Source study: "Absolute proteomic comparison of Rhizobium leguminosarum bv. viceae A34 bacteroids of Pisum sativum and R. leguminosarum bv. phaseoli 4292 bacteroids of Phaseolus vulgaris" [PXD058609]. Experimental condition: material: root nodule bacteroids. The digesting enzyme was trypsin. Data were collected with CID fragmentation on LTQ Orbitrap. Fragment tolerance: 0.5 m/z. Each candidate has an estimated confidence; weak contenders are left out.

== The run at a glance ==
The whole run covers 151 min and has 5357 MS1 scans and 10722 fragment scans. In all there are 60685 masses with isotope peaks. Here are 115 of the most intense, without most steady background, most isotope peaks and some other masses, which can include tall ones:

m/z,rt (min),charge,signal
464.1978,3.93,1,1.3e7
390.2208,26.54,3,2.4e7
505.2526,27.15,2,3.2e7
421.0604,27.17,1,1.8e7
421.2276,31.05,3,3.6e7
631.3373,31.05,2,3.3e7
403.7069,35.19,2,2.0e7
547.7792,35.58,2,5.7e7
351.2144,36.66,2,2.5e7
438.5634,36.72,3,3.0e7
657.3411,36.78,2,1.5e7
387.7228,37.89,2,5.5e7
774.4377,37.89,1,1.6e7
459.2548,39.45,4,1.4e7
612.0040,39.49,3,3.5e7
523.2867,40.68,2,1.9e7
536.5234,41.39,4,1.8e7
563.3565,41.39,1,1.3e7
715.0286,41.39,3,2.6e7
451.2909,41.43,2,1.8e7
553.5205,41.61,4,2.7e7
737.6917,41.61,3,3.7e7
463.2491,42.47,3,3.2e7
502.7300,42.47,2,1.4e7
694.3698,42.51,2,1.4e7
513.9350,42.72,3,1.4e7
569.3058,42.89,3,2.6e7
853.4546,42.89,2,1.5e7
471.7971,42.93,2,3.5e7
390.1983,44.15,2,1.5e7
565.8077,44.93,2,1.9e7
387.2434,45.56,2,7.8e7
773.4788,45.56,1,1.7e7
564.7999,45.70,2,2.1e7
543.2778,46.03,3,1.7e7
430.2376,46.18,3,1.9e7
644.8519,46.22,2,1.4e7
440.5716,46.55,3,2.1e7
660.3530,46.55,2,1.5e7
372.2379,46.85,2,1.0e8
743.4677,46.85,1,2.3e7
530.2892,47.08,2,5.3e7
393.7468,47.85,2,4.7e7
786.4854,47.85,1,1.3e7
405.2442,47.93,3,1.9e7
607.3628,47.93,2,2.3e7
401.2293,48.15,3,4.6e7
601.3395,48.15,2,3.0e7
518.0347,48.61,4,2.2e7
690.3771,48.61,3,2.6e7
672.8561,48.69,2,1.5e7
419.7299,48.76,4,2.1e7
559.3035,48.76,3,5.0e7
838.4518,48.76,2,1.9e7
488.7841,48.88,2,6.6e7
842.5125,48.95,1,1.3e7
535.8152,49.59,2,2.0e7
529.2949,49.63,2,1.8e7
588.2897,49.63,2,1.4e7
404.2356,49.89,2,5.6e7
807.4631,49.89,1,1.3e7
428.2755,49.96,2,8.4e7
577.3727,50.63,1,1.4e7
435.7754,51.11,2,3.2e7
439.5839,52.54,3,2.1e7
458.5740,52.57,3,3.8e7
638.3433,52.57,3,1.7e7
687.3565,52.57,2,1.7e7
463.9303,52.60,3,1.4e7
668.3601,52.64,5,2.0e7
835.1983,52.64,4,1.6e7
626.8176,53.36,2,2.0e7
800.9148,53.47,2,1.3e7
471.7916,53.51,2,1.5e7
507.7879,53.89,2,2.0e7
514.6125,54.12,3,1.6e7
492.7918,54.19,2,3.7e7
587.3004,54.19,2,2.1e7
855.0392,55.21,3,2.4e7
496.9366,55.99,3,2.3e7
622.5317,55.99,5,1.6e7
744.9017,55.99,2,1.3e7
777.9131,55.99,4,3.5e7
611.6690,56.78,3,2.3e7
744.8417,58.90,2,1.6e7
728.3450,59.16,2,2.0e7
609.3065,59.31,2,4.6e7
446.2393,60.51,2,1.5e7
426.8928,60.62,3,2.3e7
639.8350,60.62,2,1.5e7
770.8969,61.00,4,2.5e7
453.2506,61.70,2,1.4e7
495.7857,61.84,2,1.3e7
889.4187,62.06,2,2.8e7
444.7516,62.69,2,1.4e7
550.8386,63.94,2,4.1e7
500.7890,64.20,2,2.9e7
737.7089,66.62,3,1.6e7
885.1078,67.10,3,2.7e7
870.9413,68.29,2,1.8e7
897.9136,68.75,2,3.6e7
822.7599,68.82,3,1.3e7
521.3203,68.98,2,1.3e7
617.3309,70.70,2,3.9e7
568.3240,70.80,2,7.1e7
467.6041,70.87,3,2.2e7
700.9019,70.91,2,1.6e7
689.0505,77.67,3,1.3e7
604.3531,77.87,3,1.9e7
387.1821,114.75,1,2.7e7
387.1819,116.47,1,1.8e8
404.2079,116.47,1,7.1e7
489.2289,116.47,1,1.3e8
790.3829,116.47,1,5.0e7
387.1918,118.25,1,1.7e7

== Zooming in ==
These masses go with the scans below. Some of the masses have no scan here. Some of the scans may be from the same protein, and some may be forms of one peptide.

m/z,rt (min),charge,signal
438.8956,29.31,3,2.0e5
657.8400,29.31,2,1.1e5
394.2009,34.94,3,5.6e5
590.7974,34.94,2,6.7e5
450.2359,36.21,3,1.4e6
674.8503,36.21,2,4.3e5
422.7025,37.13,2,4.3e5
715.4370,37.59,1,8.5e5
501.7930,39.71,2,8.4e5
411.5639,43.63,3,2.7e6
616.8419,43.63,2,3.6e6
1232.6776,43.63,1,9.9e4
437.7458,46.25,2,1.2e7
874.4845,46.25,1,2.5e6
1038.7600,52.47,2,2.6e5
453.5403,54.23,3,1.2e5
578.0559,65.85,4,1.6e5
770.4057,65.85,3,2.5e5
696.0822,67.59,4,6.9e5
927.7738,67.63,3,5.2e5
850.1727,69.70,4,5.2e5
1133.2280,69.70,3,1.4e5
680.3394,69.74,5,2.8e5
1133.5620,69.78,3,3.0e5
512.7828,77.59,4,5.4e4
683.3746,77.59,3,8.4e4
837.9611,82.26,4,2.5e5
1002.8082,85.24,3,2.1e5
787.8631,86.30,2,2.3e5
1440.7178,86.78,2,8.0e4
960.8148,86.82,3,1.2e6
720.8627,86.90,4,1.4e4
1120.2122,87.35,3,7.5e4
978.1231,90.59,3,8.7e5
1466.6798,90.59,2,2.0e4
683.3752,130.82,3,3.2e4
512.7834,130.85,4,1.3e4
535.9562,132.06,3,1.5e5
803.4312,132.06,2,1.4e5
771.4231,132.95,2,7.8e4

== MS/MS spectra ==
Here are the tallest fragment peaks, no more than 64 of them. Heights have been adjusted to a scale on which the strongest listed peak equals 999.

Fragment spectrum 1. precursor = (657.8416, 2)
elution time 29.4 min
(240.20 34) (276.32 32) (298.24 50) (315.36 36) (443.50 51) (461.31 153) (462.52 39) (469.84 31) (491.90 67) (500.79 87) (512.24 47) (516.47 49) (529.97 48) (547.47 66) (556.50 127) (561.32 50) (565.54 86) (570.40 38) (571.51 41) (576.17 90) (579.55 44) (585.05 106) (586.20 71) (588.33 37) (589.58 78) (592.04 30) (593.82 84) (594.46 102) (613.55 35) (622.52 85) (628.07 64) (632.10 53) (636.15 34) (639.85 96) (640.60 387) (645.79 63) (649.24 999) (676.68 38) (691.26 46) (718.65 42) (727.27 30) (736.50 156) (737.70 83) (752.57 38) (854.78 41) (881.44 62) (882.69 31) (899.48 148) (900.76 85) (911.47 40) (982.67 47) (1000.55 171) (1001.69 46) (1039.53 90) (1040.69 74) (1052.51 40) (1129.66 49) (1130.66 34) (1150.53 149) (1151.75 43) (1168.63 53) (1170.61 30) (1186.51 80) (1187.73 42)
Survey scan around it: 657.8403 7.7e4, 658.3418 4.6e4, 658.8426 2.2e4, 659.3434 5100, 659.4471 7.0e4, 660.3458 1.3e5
Labelled peaks:
- 276.32: y2
- 298.24: b3-NH3
- 461.31: y4
- 500.79: y8^2
- 556.50: y9-H2O^2
- 561.32: b5-H2O
- 565.54: y9^2
- 585.05: b10^2
- 622.52: y10^2
- 649.24: precursor-H2O^2
- 736.50: y6
- 881.44: y7-H2O
- 899.48: y7
- 911.47: b8
- 1000.55: y8
- 1001.69: y8 isotope
- 1039.53: b9
- 1040.69: b9 isotope
- 1129.66: y9
- 1130.66: y9 isotope
- 1150.53: b10-H2O
- 1168.63: b10
Candidates, best first:
- ANETYFKGKEK (high, 99%)

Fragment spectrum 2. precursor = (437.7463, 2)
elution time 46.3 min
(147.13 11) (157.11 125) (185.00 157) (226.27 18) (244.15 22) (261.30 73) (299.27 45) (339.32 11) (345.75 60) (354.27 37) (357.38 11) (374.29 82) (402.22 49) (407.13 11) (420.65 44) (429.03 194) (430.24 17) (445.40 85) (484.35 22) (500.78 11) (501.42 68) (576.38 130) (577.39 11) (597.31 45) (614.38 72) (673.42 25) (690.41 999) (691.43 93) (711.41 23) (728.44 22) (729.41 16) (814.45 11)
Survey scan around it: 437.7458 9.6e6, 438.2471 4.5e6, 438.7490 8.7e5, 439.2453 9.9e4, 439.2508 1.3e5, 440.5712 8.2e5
Labelled peaks:
- 147.13: y1
- 157.11: a2
- 185.00: b2
- 244.15: y2-NH3
- 261.30: y2
- 299.27: b3
- 345.75: y6^2
- 374.29: y3
- 429.03: precursor-H2O^2
- 445.40: y4
- 484.35: b5-NH3
- 501.42: b5
- 576.38: y5
- 577.39: y5 isotope
- 597.31: b6-NH3
- 614.38: b6
- 673.42: y6-NH3
- 690.41: y6
- 691.43: y6 isotope
- 711.41: b7-NH3
- 728.44: b7
Candidates, best first:
- ALNMAINK (high, 99%)

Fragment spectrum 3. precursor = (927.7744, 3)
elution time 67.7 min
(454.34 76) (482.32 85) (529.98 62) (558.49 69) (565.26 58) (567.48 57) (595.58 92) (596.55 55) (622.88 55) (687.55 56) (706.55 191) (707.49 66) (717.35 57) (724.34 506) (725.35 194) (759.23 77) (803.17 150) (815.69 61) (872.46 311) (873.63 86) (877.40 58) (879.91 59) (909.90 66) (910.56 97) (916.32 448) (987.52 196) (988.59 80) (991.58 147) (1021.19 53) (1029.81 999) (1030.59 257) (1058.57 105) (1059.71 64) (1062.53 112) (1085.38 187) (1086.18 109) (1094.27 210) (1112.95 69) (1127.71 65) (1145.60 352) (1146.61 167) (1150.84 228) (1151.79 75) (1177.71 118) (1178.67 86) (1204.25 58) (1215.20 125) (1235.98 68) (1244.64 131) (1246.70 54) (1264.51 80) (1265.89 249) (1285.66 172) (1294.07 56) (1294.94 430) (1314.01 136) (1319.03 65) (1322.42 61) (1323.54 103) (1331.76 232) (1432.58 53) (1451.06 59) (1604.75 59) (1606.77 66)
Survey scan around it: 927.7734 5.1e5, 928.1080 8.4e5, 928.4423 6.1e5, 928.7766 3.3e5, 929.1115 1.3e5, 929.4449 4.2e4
Labelled peaks:
- 482.32: b5
- 622.88: y11^2
- 724.34: b7
- 725.35: b7 isotope
- 803.17: y14^2
- 872.46: y7
- 873.63: y7 isotope
- 987.52: y8
- 988.59: y8 isotope
- 991.58: b10
- 1029.81: y19^2
- 1058.57: y9
- 1059.71: y9 isotope
- 1062.53: b11
- 1094.27: y20^2
- 1145.60: y10
- 1146.61: y10 isotope
- 1150.84: y21^2
- 1177.71: b12
- 1178.67: b12 isotope
- 1215.20: y22^2
- 1244.64: y11
- 1246.70: b13-H2O
- 1264.51: b13
- 1265.89: y23^2
- 1294.07: y24^2
- 1331.76: y12
- 1604.75: y14
Candidates, best first:
- HGGTEIEPGLADSWSVSADGKEYTFK (high, 99%)

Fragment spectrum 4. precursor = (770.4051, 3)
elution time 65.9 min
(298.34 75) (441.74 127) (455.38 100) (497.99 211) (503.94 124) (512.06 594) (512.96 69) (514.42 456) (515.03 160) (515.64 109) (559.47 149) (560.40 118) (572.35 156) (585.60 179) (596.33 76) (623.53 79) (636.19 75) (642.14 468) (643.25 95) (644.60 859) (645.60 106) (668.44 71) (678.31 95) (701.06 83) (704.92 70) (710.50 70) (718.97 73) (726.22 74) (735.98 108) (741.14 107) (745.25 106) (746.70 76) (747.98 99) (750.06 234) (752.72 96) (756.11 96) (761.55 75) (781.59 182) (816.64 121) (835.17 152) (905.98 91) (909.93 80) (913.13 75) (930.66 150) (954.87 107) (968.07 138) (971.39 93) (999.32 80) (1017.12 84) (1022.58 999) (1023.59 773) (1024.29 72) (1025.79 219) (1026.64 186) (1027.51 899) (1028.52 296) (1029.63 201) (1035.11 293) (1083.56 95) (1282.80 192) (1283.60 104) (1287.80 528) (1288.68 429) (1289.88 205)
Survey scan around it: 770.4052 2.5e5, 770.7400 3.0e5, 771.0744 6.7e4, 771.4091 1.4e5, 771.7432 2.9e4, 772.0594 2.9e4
Labelled peaks:
- 455.38: b8^2
- 512.06: b9^2
- 514.42: y10^2
- 559.47: y5
- 642.14: b11^2
- 644.60: y12^2
- 701.06: y13^2
- 816.64: y8
- 905.98: y16^2
- 930.66: y9
- 999.32: y18^2
- 1022.58: b9
- 1023.59: b9 isotope
- 1025.79: b19^2 or y19-H2O^2
- 1027.51: y10
- 1028.52: y10 isotope
- 1282.80: b11
- 1287.80: y12
- 1288.68: y12 isotope
Candidates, best first:
- LKAGEC(+57.02)HLIPYPNAADVAELK (high, 99%)

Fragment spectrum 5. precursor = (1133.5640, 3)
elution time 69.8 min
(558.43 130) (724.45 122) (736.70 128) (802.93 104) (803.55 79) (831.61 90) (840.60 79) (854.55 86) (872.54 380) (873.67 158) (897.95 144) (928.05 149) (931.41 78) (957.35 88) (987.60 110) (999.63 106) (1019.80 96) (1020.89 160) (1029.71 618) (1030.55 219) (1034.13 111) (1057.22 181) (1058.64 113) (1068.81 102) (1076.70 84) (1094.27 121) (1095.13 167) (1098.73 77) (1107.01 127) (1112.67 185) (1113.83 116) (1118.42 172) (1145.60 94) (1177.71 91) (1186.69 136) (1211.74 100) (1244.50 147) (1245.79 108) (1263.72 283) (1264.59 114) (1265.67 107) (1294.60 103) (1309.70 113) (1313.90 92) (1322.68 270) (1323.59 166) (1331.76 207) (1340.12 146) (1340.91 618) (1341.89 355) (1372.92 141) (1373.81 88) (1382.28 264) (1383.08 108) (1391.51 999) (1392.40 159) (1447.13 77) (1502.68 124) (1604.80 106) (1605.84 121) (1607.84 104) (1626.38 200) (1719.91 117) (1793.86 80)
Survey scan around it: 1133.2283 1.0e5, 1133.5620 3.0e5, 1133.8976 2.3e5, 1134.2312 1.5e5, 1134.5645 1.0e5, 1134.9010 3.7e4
Labelled peaks:
- 558.43: y4
- 802.93: y14^2
- 854.55: y7-H2O
- 872.54: y7
- 873.67: y7 isotope
- 897.95: b17^2
- 928.05: y26^3
- 987.60: y8
- 1019.80: y28^3
- 1029.71: y19^2
- 1034.13: b19^2
- 1058.64: y9
- 1068.81: b20-H2O^2
- 1094.27: y20^2
- 1098.73: b10
- 1145.60: y10
- 1211.74: b11
- 1244.50: y11
- 1263.72: b24^2
- 1294.60: y24^2
- 1322.68: y25^2 or b12-H2O
- 1331.76: y12
- 1340.91: b12
- 1341.89: b12 isotope
- 1391.51: y26^2
- 1447.13: y27-NH3^2
- 1502.68: b28^2
- 1604.80: y14
- 1605.84: y14 isotope
- 1607.84: b15
- 1626.38: b30^2
- 1719.91: y15
- 1793.86: b17
Candidates, best first:
- LVEFKHGGTEIEPGLADSWSVSADGKEYTFK as its M+1 isotope (high, 99%)

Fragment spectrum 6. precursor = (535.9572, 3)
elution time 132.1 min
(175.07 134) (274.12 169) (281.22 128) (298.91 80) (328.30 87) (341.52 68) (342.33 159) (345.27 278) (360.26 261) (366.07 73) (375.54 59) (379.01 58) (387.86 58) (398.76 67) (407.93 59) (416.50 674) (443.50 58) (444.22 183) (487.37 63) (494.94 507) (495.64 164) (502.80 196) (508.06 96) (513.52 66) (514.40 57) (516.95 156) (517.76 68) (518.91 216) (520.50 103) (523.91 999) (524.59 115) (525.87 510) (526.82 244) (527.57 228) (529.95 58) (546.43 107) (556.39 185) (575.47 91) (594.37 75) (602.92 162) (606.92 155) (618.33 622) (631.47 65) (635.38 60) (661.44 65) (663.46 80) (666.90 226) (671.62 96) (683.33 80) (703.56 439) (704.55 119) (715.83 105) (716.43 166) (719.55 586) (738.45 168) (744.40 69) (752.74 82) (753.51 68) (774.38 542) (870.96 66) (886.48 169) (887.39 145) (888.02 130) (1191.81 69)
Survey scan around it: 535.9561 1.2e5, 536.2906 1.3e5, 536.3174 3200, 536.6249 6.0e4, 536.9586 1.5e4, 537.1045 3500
Labelled peaks:
- 175.07: y1
- 274.12: y2
- 328.30: y3-NH3
- 345.27: y3
- 360.26: y7^2
- 379.01: b7-H2O^2
- 387.86: b7^2
- 407.93: y8-H2O^2
- 416.50: y4
- 443.50: y9-H2O^2
- 444.22: b8^2
- 494.94: b9^2
- 516.95: y10-H2O^2
- 525.87: y10^2
- 556.39: b5
- 575.47: y11^2
- 618.33: y6
- 631.47: b12^2
- 666.90: b13^2
- 703.56: b6
- 704.55: b6 isotope
- 716.43: b14^2
- 719.55: y7
- 774.38: b7
- 886.48: y9-NH3
Candidates, best first:
- IDDLVFAITSDAAVR (high, 99%)

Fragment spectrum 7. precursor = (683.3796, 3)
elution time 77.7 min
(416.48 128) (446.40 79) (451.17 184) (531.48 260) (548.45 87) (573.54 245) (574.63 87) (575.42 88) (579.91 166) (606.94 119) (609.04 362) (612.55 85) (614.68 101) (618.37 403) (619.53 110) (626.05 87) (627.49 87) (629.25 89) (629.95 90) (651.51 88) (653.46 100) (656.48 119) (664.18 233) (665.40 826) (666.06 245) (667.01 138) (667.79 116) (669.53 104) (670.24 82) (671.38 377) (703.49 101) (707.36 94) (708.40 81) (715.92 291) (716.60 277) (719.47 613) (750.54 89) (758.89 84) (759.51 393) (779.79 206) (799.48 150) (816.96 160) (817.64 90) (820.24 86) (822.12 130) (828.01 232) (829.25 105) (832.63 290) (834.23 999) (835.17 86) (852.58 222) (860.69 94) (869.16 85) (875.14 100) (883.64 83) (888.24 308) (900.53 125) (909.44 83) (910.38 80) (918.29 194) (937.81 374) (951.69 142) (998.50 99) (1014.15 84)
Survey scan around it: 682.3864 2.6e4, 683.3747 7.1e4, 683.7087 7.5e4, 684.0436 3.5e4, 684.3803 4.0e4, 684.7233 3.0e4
Relative to scan 6, this peptide measures about 442.27 Da heavier. Shared peaks include scan 6's y4, y6, y7 and y11^2. Shifted by that mass, divided by the ion's charge: that scan's b5 to 998.50 (b9 here), b7^2 to 609.04 (b11^2 here), b8^2 to 665.40 (b12^2 here), b9^2 to 715.92 (b13^2 here), b12^2 to 852.58 (b16^2 here).
Labelled peaks:
- 416.48: y4
- 531.48: y5
- 573.54: b10^2
- 575.42: y11^2
- 609.04: b11^2
- 618.37: y6
- 619.53: y6 isotope
- 653.46: b6-H2O
- 665.40: b12^2
- 671.38: b6
- 715.92: b13^2
- 719.47: y7
- 759.51: b14^2
- 816.96: b15^2
- 832.63: y8
- 852.58: b16^2
- 888.24: b17^2
- 937.81: b18^2
- 998.50: b9
Candidates, best first:
- GKEKIDDLVFAITSDAAVR (fairly high, 90%)

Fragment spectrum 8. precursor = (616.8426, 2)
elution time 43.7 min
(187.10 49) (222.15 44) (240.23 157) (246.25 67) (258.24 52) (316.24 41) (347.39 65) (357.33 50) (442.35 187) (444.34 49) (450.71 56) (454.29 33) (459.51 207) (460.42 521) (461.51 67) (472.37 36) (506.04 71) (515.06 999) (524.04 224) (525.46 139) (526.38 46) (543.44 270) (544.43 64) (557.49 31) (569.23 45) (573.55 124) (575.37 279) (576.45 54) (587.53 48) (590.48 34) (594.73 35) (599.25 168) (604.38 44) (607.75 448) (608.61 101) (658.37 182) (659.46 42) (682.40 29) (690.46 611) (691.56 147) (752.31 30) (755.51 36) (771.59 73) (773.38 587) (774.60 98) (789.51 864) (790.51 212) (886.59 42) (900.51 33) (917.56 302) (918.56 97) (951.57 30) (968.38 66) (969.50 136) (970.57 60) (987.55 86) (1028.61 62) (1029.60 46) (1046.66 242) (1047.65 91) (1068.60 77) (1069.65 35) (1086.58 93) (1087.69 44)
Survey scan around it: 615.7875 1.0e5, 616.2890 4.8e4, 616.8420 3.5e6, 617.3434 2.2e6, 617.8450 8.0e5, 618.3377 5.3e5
Labelled peaks:
- 187.10: b2
- 246.25: y2
- 316.24: b3
- 347.39: y3
- 442.35: y4-H2O
- 444.34: b4
- 459.51: y8^2
- 460.42: y4
- 461.51: y4 isotope
- 515.06: y9-H2O^2
- 524.04: y9^2
- 525.46: b5-H2O
- 543.44: b5
- 544.43: b5 isotope
- 573.55: y10^2
- 575.37: y5
- 576.45: y5 isotope
- 607.75: precursor-H2O^2
- 658.37: b6
- 659.46: b6 isotope
- 690.46: y6
- 691.56: y6 isotope
- 755.51: b7-H2O
- 773.38: b7
- 789.51: y7
- 790.51: y7 isotope
- 886.59: b8
- 900.51: y8-NH3
- 917.56: y8
- 918.56: y8 isotope
- 969.50: b9-H2O
- 987.55: b9
- 1028.61: y9-H2O
- 1046.66: y9
- 1047.65: y9 isotope
- 1068.60: b10-H2O
- 1086.58: b10
- 1087.69: b10 isotope
Candidates, best first:
- SVEKVDDLTVK (high, 99%)

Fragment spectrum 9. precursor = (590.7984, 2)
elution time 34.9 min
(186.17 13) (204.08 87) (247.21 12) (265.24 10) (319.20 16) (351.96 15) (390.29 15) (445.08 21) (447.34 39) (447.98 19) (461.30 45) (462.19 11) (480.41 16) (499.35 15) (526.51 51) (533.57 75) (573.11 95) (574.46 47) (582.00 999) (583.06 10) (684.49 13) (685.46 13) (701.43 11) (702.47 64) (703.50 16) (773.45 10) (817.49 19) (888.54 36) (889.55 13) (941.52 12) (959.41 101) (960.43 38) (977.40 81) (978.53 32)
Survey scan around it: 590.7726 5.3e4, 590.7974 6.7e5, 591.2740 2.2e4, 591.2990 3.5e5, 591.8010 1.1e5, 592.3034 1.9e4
Labelled peaks:
- 204.08: y2
- 319.20: y3
- 390.29: y4
- 445.08: y9^2
- 526.51: y10^2
- 574.46: y6
- 582.00: precursor-H2O^2
- 773.45: b7-H2O
- 888.54: y9
- 889.55: y9 isotope
- 959.41: b9-H2O
- 977.40: b9
- 978.53: b9 isotope
Candidates, best first:
- EYADKLAADGK (high, 99%)

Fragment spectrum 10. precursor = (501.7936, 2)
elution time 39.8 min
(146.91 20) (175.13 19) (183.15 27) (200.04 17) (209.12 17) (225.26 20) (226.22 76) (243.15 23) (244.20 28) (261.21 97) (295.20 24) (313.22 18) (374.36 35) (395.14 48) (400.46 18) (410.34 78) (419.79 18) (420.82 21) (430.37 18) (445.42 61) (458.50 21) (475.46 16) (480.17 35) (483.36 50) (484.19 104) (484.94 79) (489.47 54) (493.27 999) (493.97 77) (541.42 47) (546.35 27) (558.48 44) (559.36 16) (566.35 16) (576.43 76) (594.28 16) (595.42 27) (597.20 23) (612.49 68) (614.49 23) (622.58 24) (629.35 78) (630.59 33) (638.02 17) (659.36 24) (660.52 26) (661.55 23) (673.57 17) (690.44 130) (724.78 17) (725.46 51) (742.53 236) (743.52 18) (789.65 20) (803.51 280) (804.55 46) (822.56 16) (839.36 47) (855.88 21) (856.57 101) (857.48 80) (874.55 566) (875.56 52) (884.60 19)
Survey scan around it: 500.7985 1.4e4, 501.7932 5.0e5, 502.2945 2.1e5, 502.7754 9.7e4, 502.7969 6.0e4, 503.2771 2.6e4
Relative to scan 2, this peptide measures about 128.09 Da heavier. The peaks in common include that scan's y2, y3, y4, y5 and y6. Moved by the same mass: scan 2's b5 to 629.35 (b6 here), b6 to 742.53 (b7 here), b7 to 856.57 (b8 here).
Labelled peaks:
- 183.15: b2-NH3
- 243.15: y2-H2O
- 244.20: y2-NH3
- 261.21: y2
- 295.20: b3-H2O
- 374.36: y3
- 410.34: b4-NH3
- 445.42: y4
- 493.27: precursor-H2O^2
- 541.42: b5-NH3
- 576.43: y5
- 629.35: b6
- 690.44: y6
- 725.46: b7-NH3
- 742.53: b7
- 743.52: b7 isotope
- 803.51: y7
- 804.55: y7 isotope
- 856.57: b8
- 874.55: y8
- 875.56: y8 isotope
Candidates, best first:
- KALNMAINK (high, 99%)

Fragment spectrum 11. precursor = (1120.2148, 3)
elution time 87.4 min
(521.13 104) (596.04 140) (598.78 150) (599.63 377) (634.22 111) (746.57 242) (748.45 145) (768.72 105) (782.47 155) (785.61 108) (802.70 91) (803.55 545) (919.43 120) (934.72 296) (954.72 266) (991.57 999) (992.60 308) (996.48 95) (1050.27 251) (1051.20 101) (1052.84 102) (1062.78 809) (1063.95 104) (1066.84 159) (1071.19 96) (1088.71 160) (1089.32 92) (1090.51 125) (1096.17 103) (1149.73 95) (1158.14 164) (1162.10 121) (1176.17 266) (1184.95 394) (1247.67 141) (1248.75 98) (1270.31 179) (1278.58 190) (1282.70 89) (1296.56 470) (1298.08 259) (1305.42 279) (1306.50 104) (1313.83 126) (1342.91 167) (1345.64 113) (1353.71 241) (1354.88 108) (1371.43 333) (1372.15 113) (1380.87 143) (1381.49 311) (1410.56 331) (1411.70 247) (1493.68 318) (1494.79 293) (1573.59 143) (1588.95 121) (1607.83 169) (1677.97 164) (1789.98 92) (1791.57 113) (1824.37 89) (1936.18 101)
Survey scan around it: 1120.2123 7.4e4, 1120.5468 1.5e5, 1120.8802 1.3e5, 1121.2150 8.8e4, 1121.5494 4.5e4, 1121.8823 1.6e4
Labelled peaks:
- 599.63: y5
- 746.57: y6
- 785.61: b13^2 or y7-H2O
- 803.55: y7
- 919.43: b8-NH3
- 934.72: y8
- 991.57: y9
- 992.60: y9 isotope
- 996.48: b27^3
- 1062.78: y10
- 1063.95: y10 isotope
- 1184.95: b21^2
- 1278.58: b23^2
- 1296.56: y12
- 1305.42: y23^2
- 1313.83: a11
- 1353.71: y24^2
- 1380.87: b25^2
- 1410.56: y25^2
- 1493.68: b27^2
- 1588.95: y14
- 1789.98: y17
Candidates, best first:
- (-17.03)-QLKADNPWNKYVEGGSYEYAAGMGFPELIK (fairly high, 90%)

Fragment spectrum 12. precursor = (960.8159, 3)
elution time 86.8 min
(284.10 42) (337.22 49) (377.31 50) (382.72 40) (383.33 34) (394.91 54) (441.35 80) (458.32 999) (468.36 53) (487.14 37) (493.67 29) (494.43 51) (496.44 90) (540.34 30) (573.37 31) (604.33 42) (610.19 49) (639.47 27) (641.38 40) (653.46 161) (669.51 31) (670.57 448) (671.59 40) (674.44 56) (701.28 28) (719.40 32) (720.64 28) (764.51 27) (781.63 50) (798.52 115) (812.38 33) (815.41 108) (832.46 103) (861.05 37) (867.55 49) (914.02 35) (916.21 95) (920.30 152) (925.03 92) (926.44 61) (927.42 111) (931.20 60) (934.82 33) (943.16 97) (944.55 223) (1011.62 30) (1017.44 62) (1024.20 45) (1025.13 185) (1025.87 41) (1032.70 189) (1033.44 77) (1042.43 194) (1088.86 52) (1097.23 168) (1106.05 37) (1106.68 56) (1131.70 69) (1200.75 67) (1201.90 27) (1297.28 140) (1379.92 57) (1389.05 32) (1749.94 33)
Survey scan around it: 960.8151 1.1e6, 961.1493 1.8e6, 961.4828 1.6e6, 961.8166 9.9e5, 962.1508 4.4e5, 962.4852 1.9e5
Labelled peaks:
- 441.35: y4-NH3
- 458.32: y4
- 573.37: y5
- 653.46: y6-NH3
- 670.57: y6
- 671.59: y6 isotope
- 798.52: y7
- 812.38: y14^2
- 815.41: b7-NH3
- 832.46: b7
- 916.21: b17-H2O^2
- 920.30: y17^2
- 925.03: b17^2
- 944.55: y8-NH3
- 1025.13: y19^2
- 1032.70: y9
- 1042.43: b9 or b19^2
- 1097.23: b20-H2O^2
- 1106.05: b20^2
- 1131.70: y10
- 1200.75: b11
- 1201.90: b11 isotope
- 1297.28: b24^2
- 1379.92: y12
- 1749.94: b16
Candidates, best first:
- MAQMNQQPLGTGPFTFVAYQPDAVIR (high, 99%)

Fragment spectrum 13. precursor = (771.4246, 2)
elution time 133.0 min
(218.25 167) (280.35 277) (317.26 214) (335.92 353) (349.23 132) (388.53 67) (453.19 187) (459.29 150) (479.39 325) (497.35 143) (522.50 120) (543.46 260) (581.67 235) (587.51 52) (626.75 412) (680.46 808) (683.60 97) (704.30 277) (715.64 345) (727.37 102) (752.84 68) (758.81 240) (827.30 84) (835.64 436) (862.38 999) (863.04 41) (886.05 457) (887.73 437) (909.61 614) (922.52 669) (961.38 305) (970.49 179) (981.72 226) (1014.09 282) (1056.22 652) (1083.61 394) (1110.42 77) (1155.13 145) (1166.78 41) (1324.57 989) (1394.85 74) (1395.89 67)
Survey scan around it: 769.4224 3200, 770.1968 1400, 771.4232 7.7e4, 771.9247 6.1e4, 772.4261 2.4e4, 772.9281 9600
Labelled peaks:
- 218.25: y2
- 317.26: y3
- 388.53: y4
- 459.29: y5
- 587.51: y7
- 680.46: b7
- 715.64: y8
- 827.30: b8
- 862.38: y9
- 961.38: y10
- 1083.61: b11
- 1324.57: b14
Candidates, best first:
- (-17.03)-QAIVDAVFQGAAAVAK (high, 99%)

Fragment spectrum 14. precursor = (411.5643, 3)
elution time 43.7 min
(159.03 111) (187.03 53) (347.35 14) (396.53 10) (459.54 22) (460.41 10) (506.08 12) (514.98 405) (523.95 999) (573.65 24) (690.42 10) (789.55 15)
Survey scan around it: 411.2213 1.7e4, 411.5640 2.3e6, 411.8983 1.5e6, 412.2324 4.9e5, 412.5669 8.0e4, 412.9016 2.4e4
Same neutral mass as scan 8, at another charge and at about the same time. The peaks in common include scan 8's b2, y3, y6, y7, y8^2, y9^2 and y10^2.
Labelled peaks:
- 159.03: b3^2 or a2
- 187.03: b2
- 347.35: y3
- 459.54: y8^2
- 514.98: y9-H2O^2
- 523.95: y9^2
- 573.65: y10^2
- 690.42: y6
- 789.55: y7
Candidates, best first:
- SVEKVDDLTVK (high, 99%)

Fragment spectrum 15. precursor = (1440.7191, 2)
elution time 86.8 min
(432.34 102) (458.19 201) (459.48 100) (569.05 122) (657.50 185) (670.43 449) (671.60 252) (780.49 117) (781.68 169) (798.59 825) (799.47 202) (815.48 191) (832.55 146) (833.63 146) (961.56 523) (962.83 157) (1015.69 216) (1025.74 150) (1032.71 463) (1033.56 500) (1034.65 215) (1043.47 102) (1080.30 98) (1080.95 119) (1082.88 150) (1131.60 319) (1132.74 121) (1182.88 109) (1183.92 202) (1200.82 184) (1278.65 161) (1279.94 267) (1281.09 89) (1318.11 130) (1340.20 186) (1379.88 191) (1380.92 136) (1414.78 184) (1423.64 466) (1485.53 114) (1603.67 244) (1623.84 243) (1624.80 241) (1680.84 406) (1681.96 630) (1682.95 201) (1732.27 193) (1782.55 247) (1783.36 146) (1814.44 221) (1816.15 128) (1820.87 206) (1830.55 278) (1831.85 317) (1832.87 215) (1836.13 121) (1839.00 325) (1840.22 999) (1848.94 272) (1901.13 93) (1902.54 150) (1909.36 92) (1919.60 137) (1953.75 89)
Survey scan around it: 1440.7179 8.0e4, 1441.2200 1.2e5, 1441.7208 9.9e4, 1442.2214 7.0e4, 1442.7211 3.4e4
Same neutral mass as scan 12, at another charge and at about the same time. Recurring here: scan 12's b7, b11, y4, y6, y7, y9, y10 and y12.
Labelled peaks:
- 458.19: y4
- 670.43: y6
- 671.60: y6 isotope
- 780.49: y7-H2O
- 798.59: y7
- 799.47: y7 isotope
- 815.48: b7-NH3
- 832.55: b7
- 961.56: y8
- 1032.71: y9
- 1080.30: y20-H2O^2
- 1131.60: y10
- 1132.74: y10 isotope
- 1200.82: b11
- 1278.65: y11
- 1379.88: y12
- 1380.92: y12 isotope
- 1623.84: y14
- 1624.80: y14 isotope
- 1680.84: y15
- 1820.87: a17 or y17-H2O
- 1831.85: b17-NH3
- 1832.87: b17-NH3 isotope
- 1839.00: y17
- 1848.94: b17
Candidates, best first:
- MAQMNQQPLGTGPFTFVAYQPDAVIR (fairly high, 90%)

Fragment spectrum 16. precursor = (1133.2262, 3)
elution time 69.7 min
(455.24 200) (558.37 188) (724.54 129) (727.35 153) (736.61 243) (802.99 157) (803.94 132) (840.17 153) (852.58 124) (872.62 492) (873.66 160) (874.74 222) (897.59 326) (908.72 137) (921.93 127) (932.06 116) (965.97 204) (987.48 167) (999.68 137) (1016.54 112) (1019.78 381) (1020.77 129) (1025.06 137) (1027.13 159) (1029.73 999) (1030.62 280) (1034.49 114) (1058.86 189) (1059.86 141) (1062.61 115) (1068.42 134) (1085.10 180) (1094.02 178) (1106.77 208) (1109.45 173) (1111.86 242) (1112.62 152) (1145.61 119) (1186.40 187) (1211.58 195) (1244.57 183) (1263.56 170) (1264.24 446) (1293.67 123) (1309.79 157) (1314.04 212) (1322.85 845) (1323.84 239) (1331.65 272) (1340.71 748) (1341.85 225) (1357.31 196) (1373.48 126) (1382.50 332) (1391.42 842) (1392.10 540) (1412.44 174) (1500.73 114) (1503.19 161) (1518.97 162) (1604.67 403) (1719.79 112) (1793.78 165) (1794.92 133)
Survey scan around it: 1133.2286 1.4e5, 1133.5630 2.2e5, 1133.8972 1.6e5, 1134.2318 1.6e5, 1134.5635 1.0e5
Relative to scan 3, the neutral mass is about 616.36 Da heavier. The peaks in common include that scan's y8, y10, y11, y12, y14, y14^2, y19^2 and y20^2. Shifted by that mass: scan 3's b7 to 1340.71 (b12 here), b12 to 1793.78 (b17 here).
Labelled peaks:
- 558.37: y4
- 802.99: y14^2
- 840.17: b16^2
- 872.62: y7
- 873.66: y7 isotope
- 897.59: b17^2
- 932.06: b18-H2O^2
- 987.48: y8
- 1019.78: y28^3
- 1025.06: b19-H2O^2
- 1029.73: y19^2
- 1034.49: b19^2
- 1062.61: y29^3
- 1094.02: y20^2
- 1145.61: y10
- 1211.58: b11
- 1244.57: y11
- 1263.56: b24^2
- 1322.85: y25^2
- 1331.65: y12
- 1340.71: b12
- 1341.85: b12 isotope
- 1391.42: y26^2
- 1500.73: y13-NH3
- 1604.67: y14
- 1719.79: y15
- 1793.78: b17
- 1794.92: b17 isotope
Candidates, best first:
- LVEFKHGGTEIEPGLADSWSVSADGKEYTFK (high, 99%)

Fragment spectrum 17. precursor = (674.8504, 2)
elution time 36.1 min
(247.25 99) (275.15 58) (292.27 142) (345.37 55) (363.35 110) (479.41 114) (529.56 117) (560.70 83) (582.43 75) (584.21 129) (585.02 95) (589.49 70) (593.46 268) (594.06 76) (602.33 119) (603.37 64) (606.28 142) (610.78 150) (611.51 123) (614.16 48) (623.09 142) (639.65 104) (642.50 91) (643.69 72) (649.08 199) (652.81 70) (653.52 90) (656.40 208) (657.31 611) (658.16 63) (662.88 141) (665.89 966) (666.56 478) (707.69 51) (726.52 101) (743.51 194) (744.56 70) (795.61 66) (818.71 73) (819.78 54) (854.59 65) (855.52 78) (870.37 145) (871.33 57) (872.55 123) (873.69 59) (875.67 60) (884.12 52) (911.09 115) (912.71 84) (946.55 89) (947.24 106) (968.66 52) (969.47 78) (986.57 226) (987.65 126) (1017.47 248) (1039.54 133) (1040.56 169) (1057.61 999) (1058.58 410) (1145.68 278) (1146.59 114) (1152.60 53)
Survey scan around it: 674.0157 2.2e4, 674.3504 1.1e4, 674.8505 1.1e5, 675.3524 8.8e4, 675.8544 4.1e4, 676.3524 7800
Labelled peaks:
- 275.15: b2-NH3
- 292.27: b2
- 363.35: b3
- 479.41: y4
- 529.56: y9^2
- 606.28: b5
- 642.50: y5
- 665.89: precursor-H2O^2
- 743.51: y6
- 744.56: y6 isotope
- 854.59: y7-H2O
- 855.52: y7-NH3
- 870.37: b7
- 871.33: b7 isotope
- 872.55: y7
- 873.69: y7 isotope
- 968.66: y8-H2O
- 969.47: y8-NH3
- 986.57: y8
- 987.65: y8 isotope
- 1017.47: b8
- 1040.56: y9-NH3
- 1057.61: y9
- 1058.58: y9 isotope
- 1145.68: b9
- 1146.59: b9 isotope
Candidates, best first:
- YKANETYFKGK (high, 99%)

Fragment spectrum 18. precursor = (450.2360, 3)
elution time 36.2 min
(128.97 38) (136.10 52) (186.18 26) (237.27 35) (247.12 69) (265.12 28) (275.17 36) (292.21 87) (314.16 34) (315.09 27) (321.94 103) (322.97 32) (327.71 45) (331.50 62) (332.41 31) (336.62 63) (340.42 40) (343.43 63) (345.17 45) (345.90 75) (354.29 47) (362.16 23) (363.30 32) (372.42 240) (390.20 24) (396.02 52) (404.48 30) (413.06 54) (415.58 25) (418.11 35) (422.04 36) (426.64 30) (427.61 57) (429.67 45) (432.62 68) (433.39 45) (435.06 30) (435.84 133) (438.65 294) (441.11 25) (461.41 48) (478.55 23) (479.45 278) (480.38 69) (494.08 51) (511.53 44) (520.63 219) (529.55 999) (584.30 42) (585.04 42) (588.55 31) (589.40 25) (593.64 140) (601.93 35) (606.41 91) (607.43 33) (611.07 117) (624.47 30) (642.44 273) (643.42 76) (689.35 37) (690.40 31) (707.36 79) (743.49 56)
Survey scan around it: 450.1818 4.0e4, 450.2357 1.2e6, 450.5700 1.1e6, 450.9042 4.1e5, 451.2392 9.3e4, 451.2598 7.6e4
Same neutral mass as scan 17, in a different charge state and at about the same time. The peaks in common include scan 17's b2, b3, b5, y4, y5, y6 and y9^2.
Labelled peaks:
- 275.17: b2-NH3
- 292.21: b2
- 321.94: y5^2
- 354.29: b6^2
- 363.30: b3
- 372.42: y6^2
- 435.84: b7^2
- 479.45: y4
- 480.38: y4 isotope
- 529.55: y9^2
- 593.64: y10^2
- 606.41: b5
- 607.43: b5 isotope
- 642.44: y5
- 643.42: y5 isotope
- 707.36: b6
- 743.49: y6
Candidates, best first:
- YKANETYFKGK (high, 99%)

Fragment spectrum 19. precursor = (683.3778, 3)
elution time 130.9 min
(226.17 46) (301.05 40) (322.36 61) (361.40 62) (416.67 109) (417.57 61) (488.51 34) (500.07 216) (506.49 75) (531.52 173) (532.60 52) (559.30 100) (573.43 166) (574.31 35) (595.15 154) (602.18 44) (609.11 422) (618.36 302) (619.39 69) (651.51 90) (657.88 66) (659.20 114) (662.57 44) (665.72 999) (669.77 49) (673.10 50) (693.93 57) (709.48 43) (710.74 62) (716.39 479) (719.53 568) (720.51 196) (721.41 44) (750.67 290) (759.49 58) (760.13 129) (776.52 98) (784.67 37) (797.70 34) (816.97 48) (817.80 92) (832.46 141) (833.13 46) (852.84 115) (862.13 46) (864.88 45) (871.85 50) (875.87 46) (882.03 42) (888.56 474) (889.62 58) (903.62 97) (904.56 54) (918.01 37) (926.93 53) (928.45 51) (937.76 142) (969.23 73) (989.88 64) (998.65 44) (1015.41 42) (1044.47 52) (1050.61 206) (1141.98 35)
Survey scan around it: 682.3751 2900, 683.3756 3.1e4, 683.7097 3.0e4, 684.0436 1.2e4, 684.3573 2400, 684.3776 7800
Same precursor as scan 7, but 53 min later. Shared peaks include that scan's b14^2, b15^2, b16^2, b18^2, y5, y6, y7 and y8.
Labelled peaks:
- 416.67: y4 or y8^2
- 500.07: b9^2
- 531.52: y5
- 532.60: y5 isotope
- 573.43: b10^2
- 609.11: b11^2
- 618.36: y6
- 619.39: y6 isotope
- 665.72: b12^2
- 716.39: b13^2
- 719.53: y7
- 720.51: y7 isotope
- 750.67: b14-H2O^2
- 759.49: b14^2
- 816.97: b15^2
- 832.46: y8
- 852.84: b16^2
- 903.62: y9
- 904.56: y9 isotope
- 937.76: b18^2
- 998.65: b9
- 1050.61: y10
Candidates, best first:
- GKEKIDDLVFAITSDAAVR (high, 99%)

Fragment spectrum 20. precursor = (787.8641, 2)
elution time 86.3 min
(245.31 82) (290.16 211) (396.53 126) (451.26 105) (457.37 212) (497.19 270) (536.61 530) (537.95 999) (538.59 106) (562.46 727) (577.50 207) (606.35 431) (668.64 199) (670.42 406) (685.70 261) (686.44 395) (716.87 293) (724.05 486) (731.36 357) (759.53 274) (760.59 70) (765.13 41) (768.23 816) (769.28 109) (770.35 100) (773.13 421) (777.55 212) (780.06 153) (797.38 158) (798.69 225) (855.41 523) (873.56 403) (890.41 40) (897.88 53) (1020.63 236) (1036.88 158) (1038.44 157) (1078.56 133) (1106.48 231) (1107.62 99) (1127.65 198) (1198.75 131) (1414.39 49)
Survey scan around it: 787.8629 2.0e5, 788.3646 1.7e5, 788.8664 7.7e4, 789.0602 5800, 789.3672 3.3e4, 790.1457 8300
Labelled peaks:
- 245.31: b2-H2O
- 451.26: y3
- 538.59: y4
- 668.64: y5-NH3
- 685.70: y5
- 759.53: b7-H2O
- 777.55: b7
- 798.69: y6
- 873.56: b8-NH3
- 890.41: b8
- 897.88: y7
- 1020.63: b9-NH3
- 1106.48: b10-H2O
- 1127.65: y9
- 1198.75: y10
Candidates, best first:
- DFNADDVIFSFER (high, 99%)

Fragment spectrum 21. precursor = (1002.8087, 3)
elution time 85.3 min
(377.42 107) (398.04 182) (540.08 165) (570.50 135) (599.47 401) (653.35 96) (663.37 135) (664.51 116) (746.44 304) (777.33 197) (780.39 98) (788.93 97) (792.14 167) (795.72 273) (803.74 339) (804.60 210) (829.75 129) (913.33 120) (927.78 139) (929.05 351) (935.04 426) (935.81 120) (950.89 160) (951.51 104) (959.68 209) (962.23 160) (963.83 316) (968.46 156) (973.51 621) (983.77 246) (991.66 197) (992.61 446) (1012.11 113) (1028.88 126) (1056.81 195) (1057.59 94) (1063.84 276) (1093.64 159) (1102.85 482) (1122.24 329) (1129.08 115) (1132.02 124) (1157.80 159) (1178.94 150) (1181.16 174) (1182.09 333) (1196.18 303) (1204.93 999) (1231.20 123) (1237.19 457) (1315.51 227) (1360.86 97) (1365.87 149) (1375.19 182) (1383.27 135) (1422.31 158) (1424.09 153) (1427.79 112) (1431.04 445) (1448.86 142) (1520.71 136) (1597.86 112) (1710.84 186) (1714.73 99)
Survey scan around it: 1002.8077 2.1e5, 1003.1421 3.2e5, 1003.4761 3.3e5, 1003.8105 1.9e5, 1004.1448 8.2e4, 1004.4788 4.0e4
Against scan 11, this peptide measures about 352.22 Da lighter. Recurring here: that scan's y5, y6, y7 and y9. Shifted by that mass, divided by the ion's charge: scan 11's b23^2 to 1102.85 (b20^2 here), b25^2 to 1204.93 (b22^2 here).
Labelled peaks:
- 599.47: y5
- 746.44: y6
- 803.74: y7
- 804.60: y7 isotope
- 991.66: y9
- 1093.64: b20-H2O^2
- 1102.85: b20^2
- 1122.24: b21-H2O^2
- 1204.93: b22^2
- 1431.04: b26^2
- 1710.84: b15
Candidates, best first:
- ADNPWNKYVEGGSYEYAAGMGFPELIK (fairly high, 90%)

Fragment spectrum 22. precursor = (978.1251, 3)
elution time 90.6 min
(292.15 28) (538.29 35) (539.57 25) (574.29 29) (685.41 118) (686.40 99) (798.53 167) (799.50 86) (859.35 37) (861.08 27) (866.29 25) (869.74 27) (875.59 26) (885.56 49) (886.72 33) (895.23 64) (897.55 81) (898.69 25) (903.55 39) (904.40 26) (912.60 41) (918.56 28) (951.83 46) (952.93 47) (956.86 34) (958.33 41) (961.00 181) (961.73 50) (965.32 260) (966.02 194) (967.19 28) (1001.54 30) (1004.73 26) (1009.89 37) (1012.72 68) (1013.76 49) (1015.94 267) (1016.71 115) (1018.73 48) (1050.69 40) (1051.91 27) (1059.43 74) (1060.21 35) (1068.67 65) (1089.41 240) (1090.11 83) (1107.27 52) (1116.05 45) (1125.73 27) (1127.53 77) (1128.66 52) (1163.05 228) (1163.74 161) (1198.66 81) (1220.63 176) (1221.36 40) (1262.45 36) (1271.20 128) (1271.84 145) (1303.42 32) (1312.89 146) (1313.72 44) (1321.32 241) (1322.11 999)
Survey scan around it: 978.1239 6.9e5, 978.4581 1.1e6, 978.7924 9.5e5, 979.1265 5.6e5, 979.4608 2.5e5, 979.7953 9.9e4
Relative to scan 20, this peptide measures about 1357.64 Da heavier. The peaks in common include that scan's y4, y5, y6, y7, y9 and y10.
Labelled peaks:
- 292.15: b2
- 538.29: y4
- 685.41: y5
- 798.53: y6
- 799.50: y6 isotope
- 897.55: y7
- 898.69: y7 isotope
- 961.00: b16^2
- 965.32: y16^2
- 1012.72: y8
- 1013.76: y8 isotope
- 1015.94: y17^2
- 1018.73: b17^2
- 1089.41: y18^2
- 1127.53: y9
- 1128.66: y9 isotope
- 1198.66: y10
- 1312.89: y11 or y22-NH3^2
- 1321.32: y22^2
Candidates, best first:
- YQTTDFFTPTRDFNADDVIFSFER (high, 99%)

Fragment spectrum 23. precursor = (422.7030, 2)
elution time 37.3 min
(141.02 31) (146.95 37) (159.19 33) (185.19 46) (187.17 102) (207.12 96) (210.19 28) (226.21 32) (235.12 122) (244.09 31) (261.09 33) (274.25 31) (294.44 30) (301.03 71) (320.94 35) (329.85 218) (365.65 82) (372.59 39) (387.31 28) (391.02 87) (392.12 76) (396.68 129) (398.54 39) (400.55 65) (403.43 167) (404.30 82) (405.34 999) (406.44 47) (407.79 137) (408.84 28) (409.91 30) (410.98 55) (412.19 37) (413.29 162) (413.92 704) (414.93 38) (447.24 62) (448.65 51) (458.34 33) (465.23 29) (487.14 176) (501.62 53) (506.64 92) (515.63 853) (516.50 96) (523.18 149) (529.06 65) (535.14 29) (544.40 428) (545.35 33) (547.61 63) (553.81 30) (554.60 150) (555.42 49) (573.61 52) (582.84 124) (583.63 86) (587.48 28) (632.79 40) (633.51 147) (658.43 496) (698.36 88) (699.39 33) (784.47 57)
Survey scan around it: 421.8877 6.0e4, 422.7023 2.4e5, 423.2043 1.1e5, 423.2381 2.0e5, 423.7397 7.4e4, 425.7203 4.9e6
Labelled peaks:
- 187.17: b2
- 261.09: y2
- 329.85: y5^2
- 413.92: precursor-H2O^2
- 447.24: y3
- 544.40: y4
- 545.35: y4 isotope
- 658.43: y5
- 698.36: b6
- 699.39: b6 isotope
Candidates, best first:
- ADNPWNK (high, 98%)

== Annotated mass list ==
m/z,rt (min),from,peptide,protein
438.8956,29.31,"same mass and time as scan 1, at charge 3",ANETYFKGKEK,dppA
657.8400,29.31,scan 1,ANETYFKGKEK,dppA
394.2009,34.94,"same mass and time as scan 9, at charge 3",EYADKLAADGK,dppA
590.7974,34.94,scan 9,EYADKLAADGK,dppA
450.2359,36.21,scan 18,YKANETYFKGK,dppA
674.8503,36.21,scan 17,YKANETYFKGK,dppA
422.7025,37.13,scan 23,ADNPWNK,dppA
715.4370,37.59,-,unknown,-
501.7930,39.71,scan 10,KALNMAINK,dppA
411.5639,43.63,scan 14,SVEKVDDLTVK,dppA
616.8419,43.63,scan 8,SVEKVDDLTVK,dppA
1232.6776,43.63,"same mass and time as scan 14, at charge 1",SVEKVDDLTVK,dppA
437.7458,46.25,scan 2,ALNMAINK,dppA
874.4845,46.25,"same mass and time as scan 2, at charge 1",ALNMAINK,dppA
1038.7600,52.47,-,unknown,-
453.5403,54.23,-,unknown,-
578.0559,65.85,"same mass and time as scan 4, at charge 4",LKAGEC(+57.02)HLIPYPNAADVAELK,dppA
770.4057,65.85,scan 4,LKAGEC(+57.02)HLIPYPNAADVAELK,dppA
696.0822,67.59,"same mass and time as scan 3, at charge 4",HGGTEIEPGLADSWSVSADGKEYTFK,dppA
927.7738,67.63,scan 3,HGGTEIEPGLADSWSVSADGKEYTFK,dppA
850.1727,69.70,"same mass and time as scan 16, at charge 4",LVEFKHGGTEIEPGLADSWSVSADGKEYTFK,dppA
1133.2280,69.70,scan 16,LVEFKHGGTEIEPGLADSWSVSADGKEYTFK,dppA
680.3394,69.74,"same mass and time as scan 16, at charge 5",LVEFKHGGTEIEPGLADSWSVSADGKEYTFK,dppA
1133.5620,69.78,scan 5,LVEFKHGGTEIEPGLADSWSVSADGKEYTFK as its M+1 isotope,dppA
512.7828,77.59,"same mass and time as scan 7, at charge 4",GKEKIDDLVFAITSDAAVR,dppA
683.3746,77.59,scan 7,GKEKIDDLVFAITSDAAVR,dppA
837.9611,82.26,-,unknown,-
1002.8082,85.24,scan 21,ADNPWNKYVEGGSYEYAAGMGFPELIK,dppA
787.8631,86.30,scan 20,DFNADDVIFSFER,dppA
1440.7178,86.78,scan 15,MAQMNQQPLGTGPFTFVAYQPDAVIR,dppA
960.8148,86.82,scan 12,MAQMNQQPLGTGPFTFVAYQPDAVIR,dppA
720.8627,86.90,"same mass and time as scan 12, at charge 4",MAQMNQQPLGTGPFTFVAYQPDAVIR,dppA
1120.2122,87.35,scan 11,(-17.03)-QLKADNPWNKYVEGGSYEYAAGMGFPELIK,dppA
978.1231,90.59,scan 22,YQTTDFFTPTRDFNADDVIFSFER,dppA
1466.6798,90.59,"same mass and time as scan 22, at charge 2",YQTTDFFTPTRDFNADDVIFSFER,dppA
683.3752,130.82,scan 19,GKEKIDDLVFAITSDAAVR,dppA
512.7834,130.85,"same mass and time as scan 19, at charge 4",GKEKIDDLVFAITSDAAVR,dppA
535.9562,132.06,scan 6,IDDLVFAITSDAAVR,dppA
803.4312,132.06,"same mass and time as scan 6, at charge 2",IDDLVFAITSDAAVR,dppA
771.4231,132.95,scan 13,(-17.03)-QAIVDAVFQGAAAVAK,dppA

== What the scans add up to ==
- Scans 1, 2, 3, 4, 5, 6, 7, 8, 9, 10, 11, 12, 13, 14, 15, 16, 17, 18, 19, 20, 21, 22 and 23: 18 peptides of Periplasmic dipeptide transport protein (dppA, A0A2Z4YMM8). These scans cover residues 59-89, 96-160, 185-249, 253-273 and 307-331 of its 531 residues.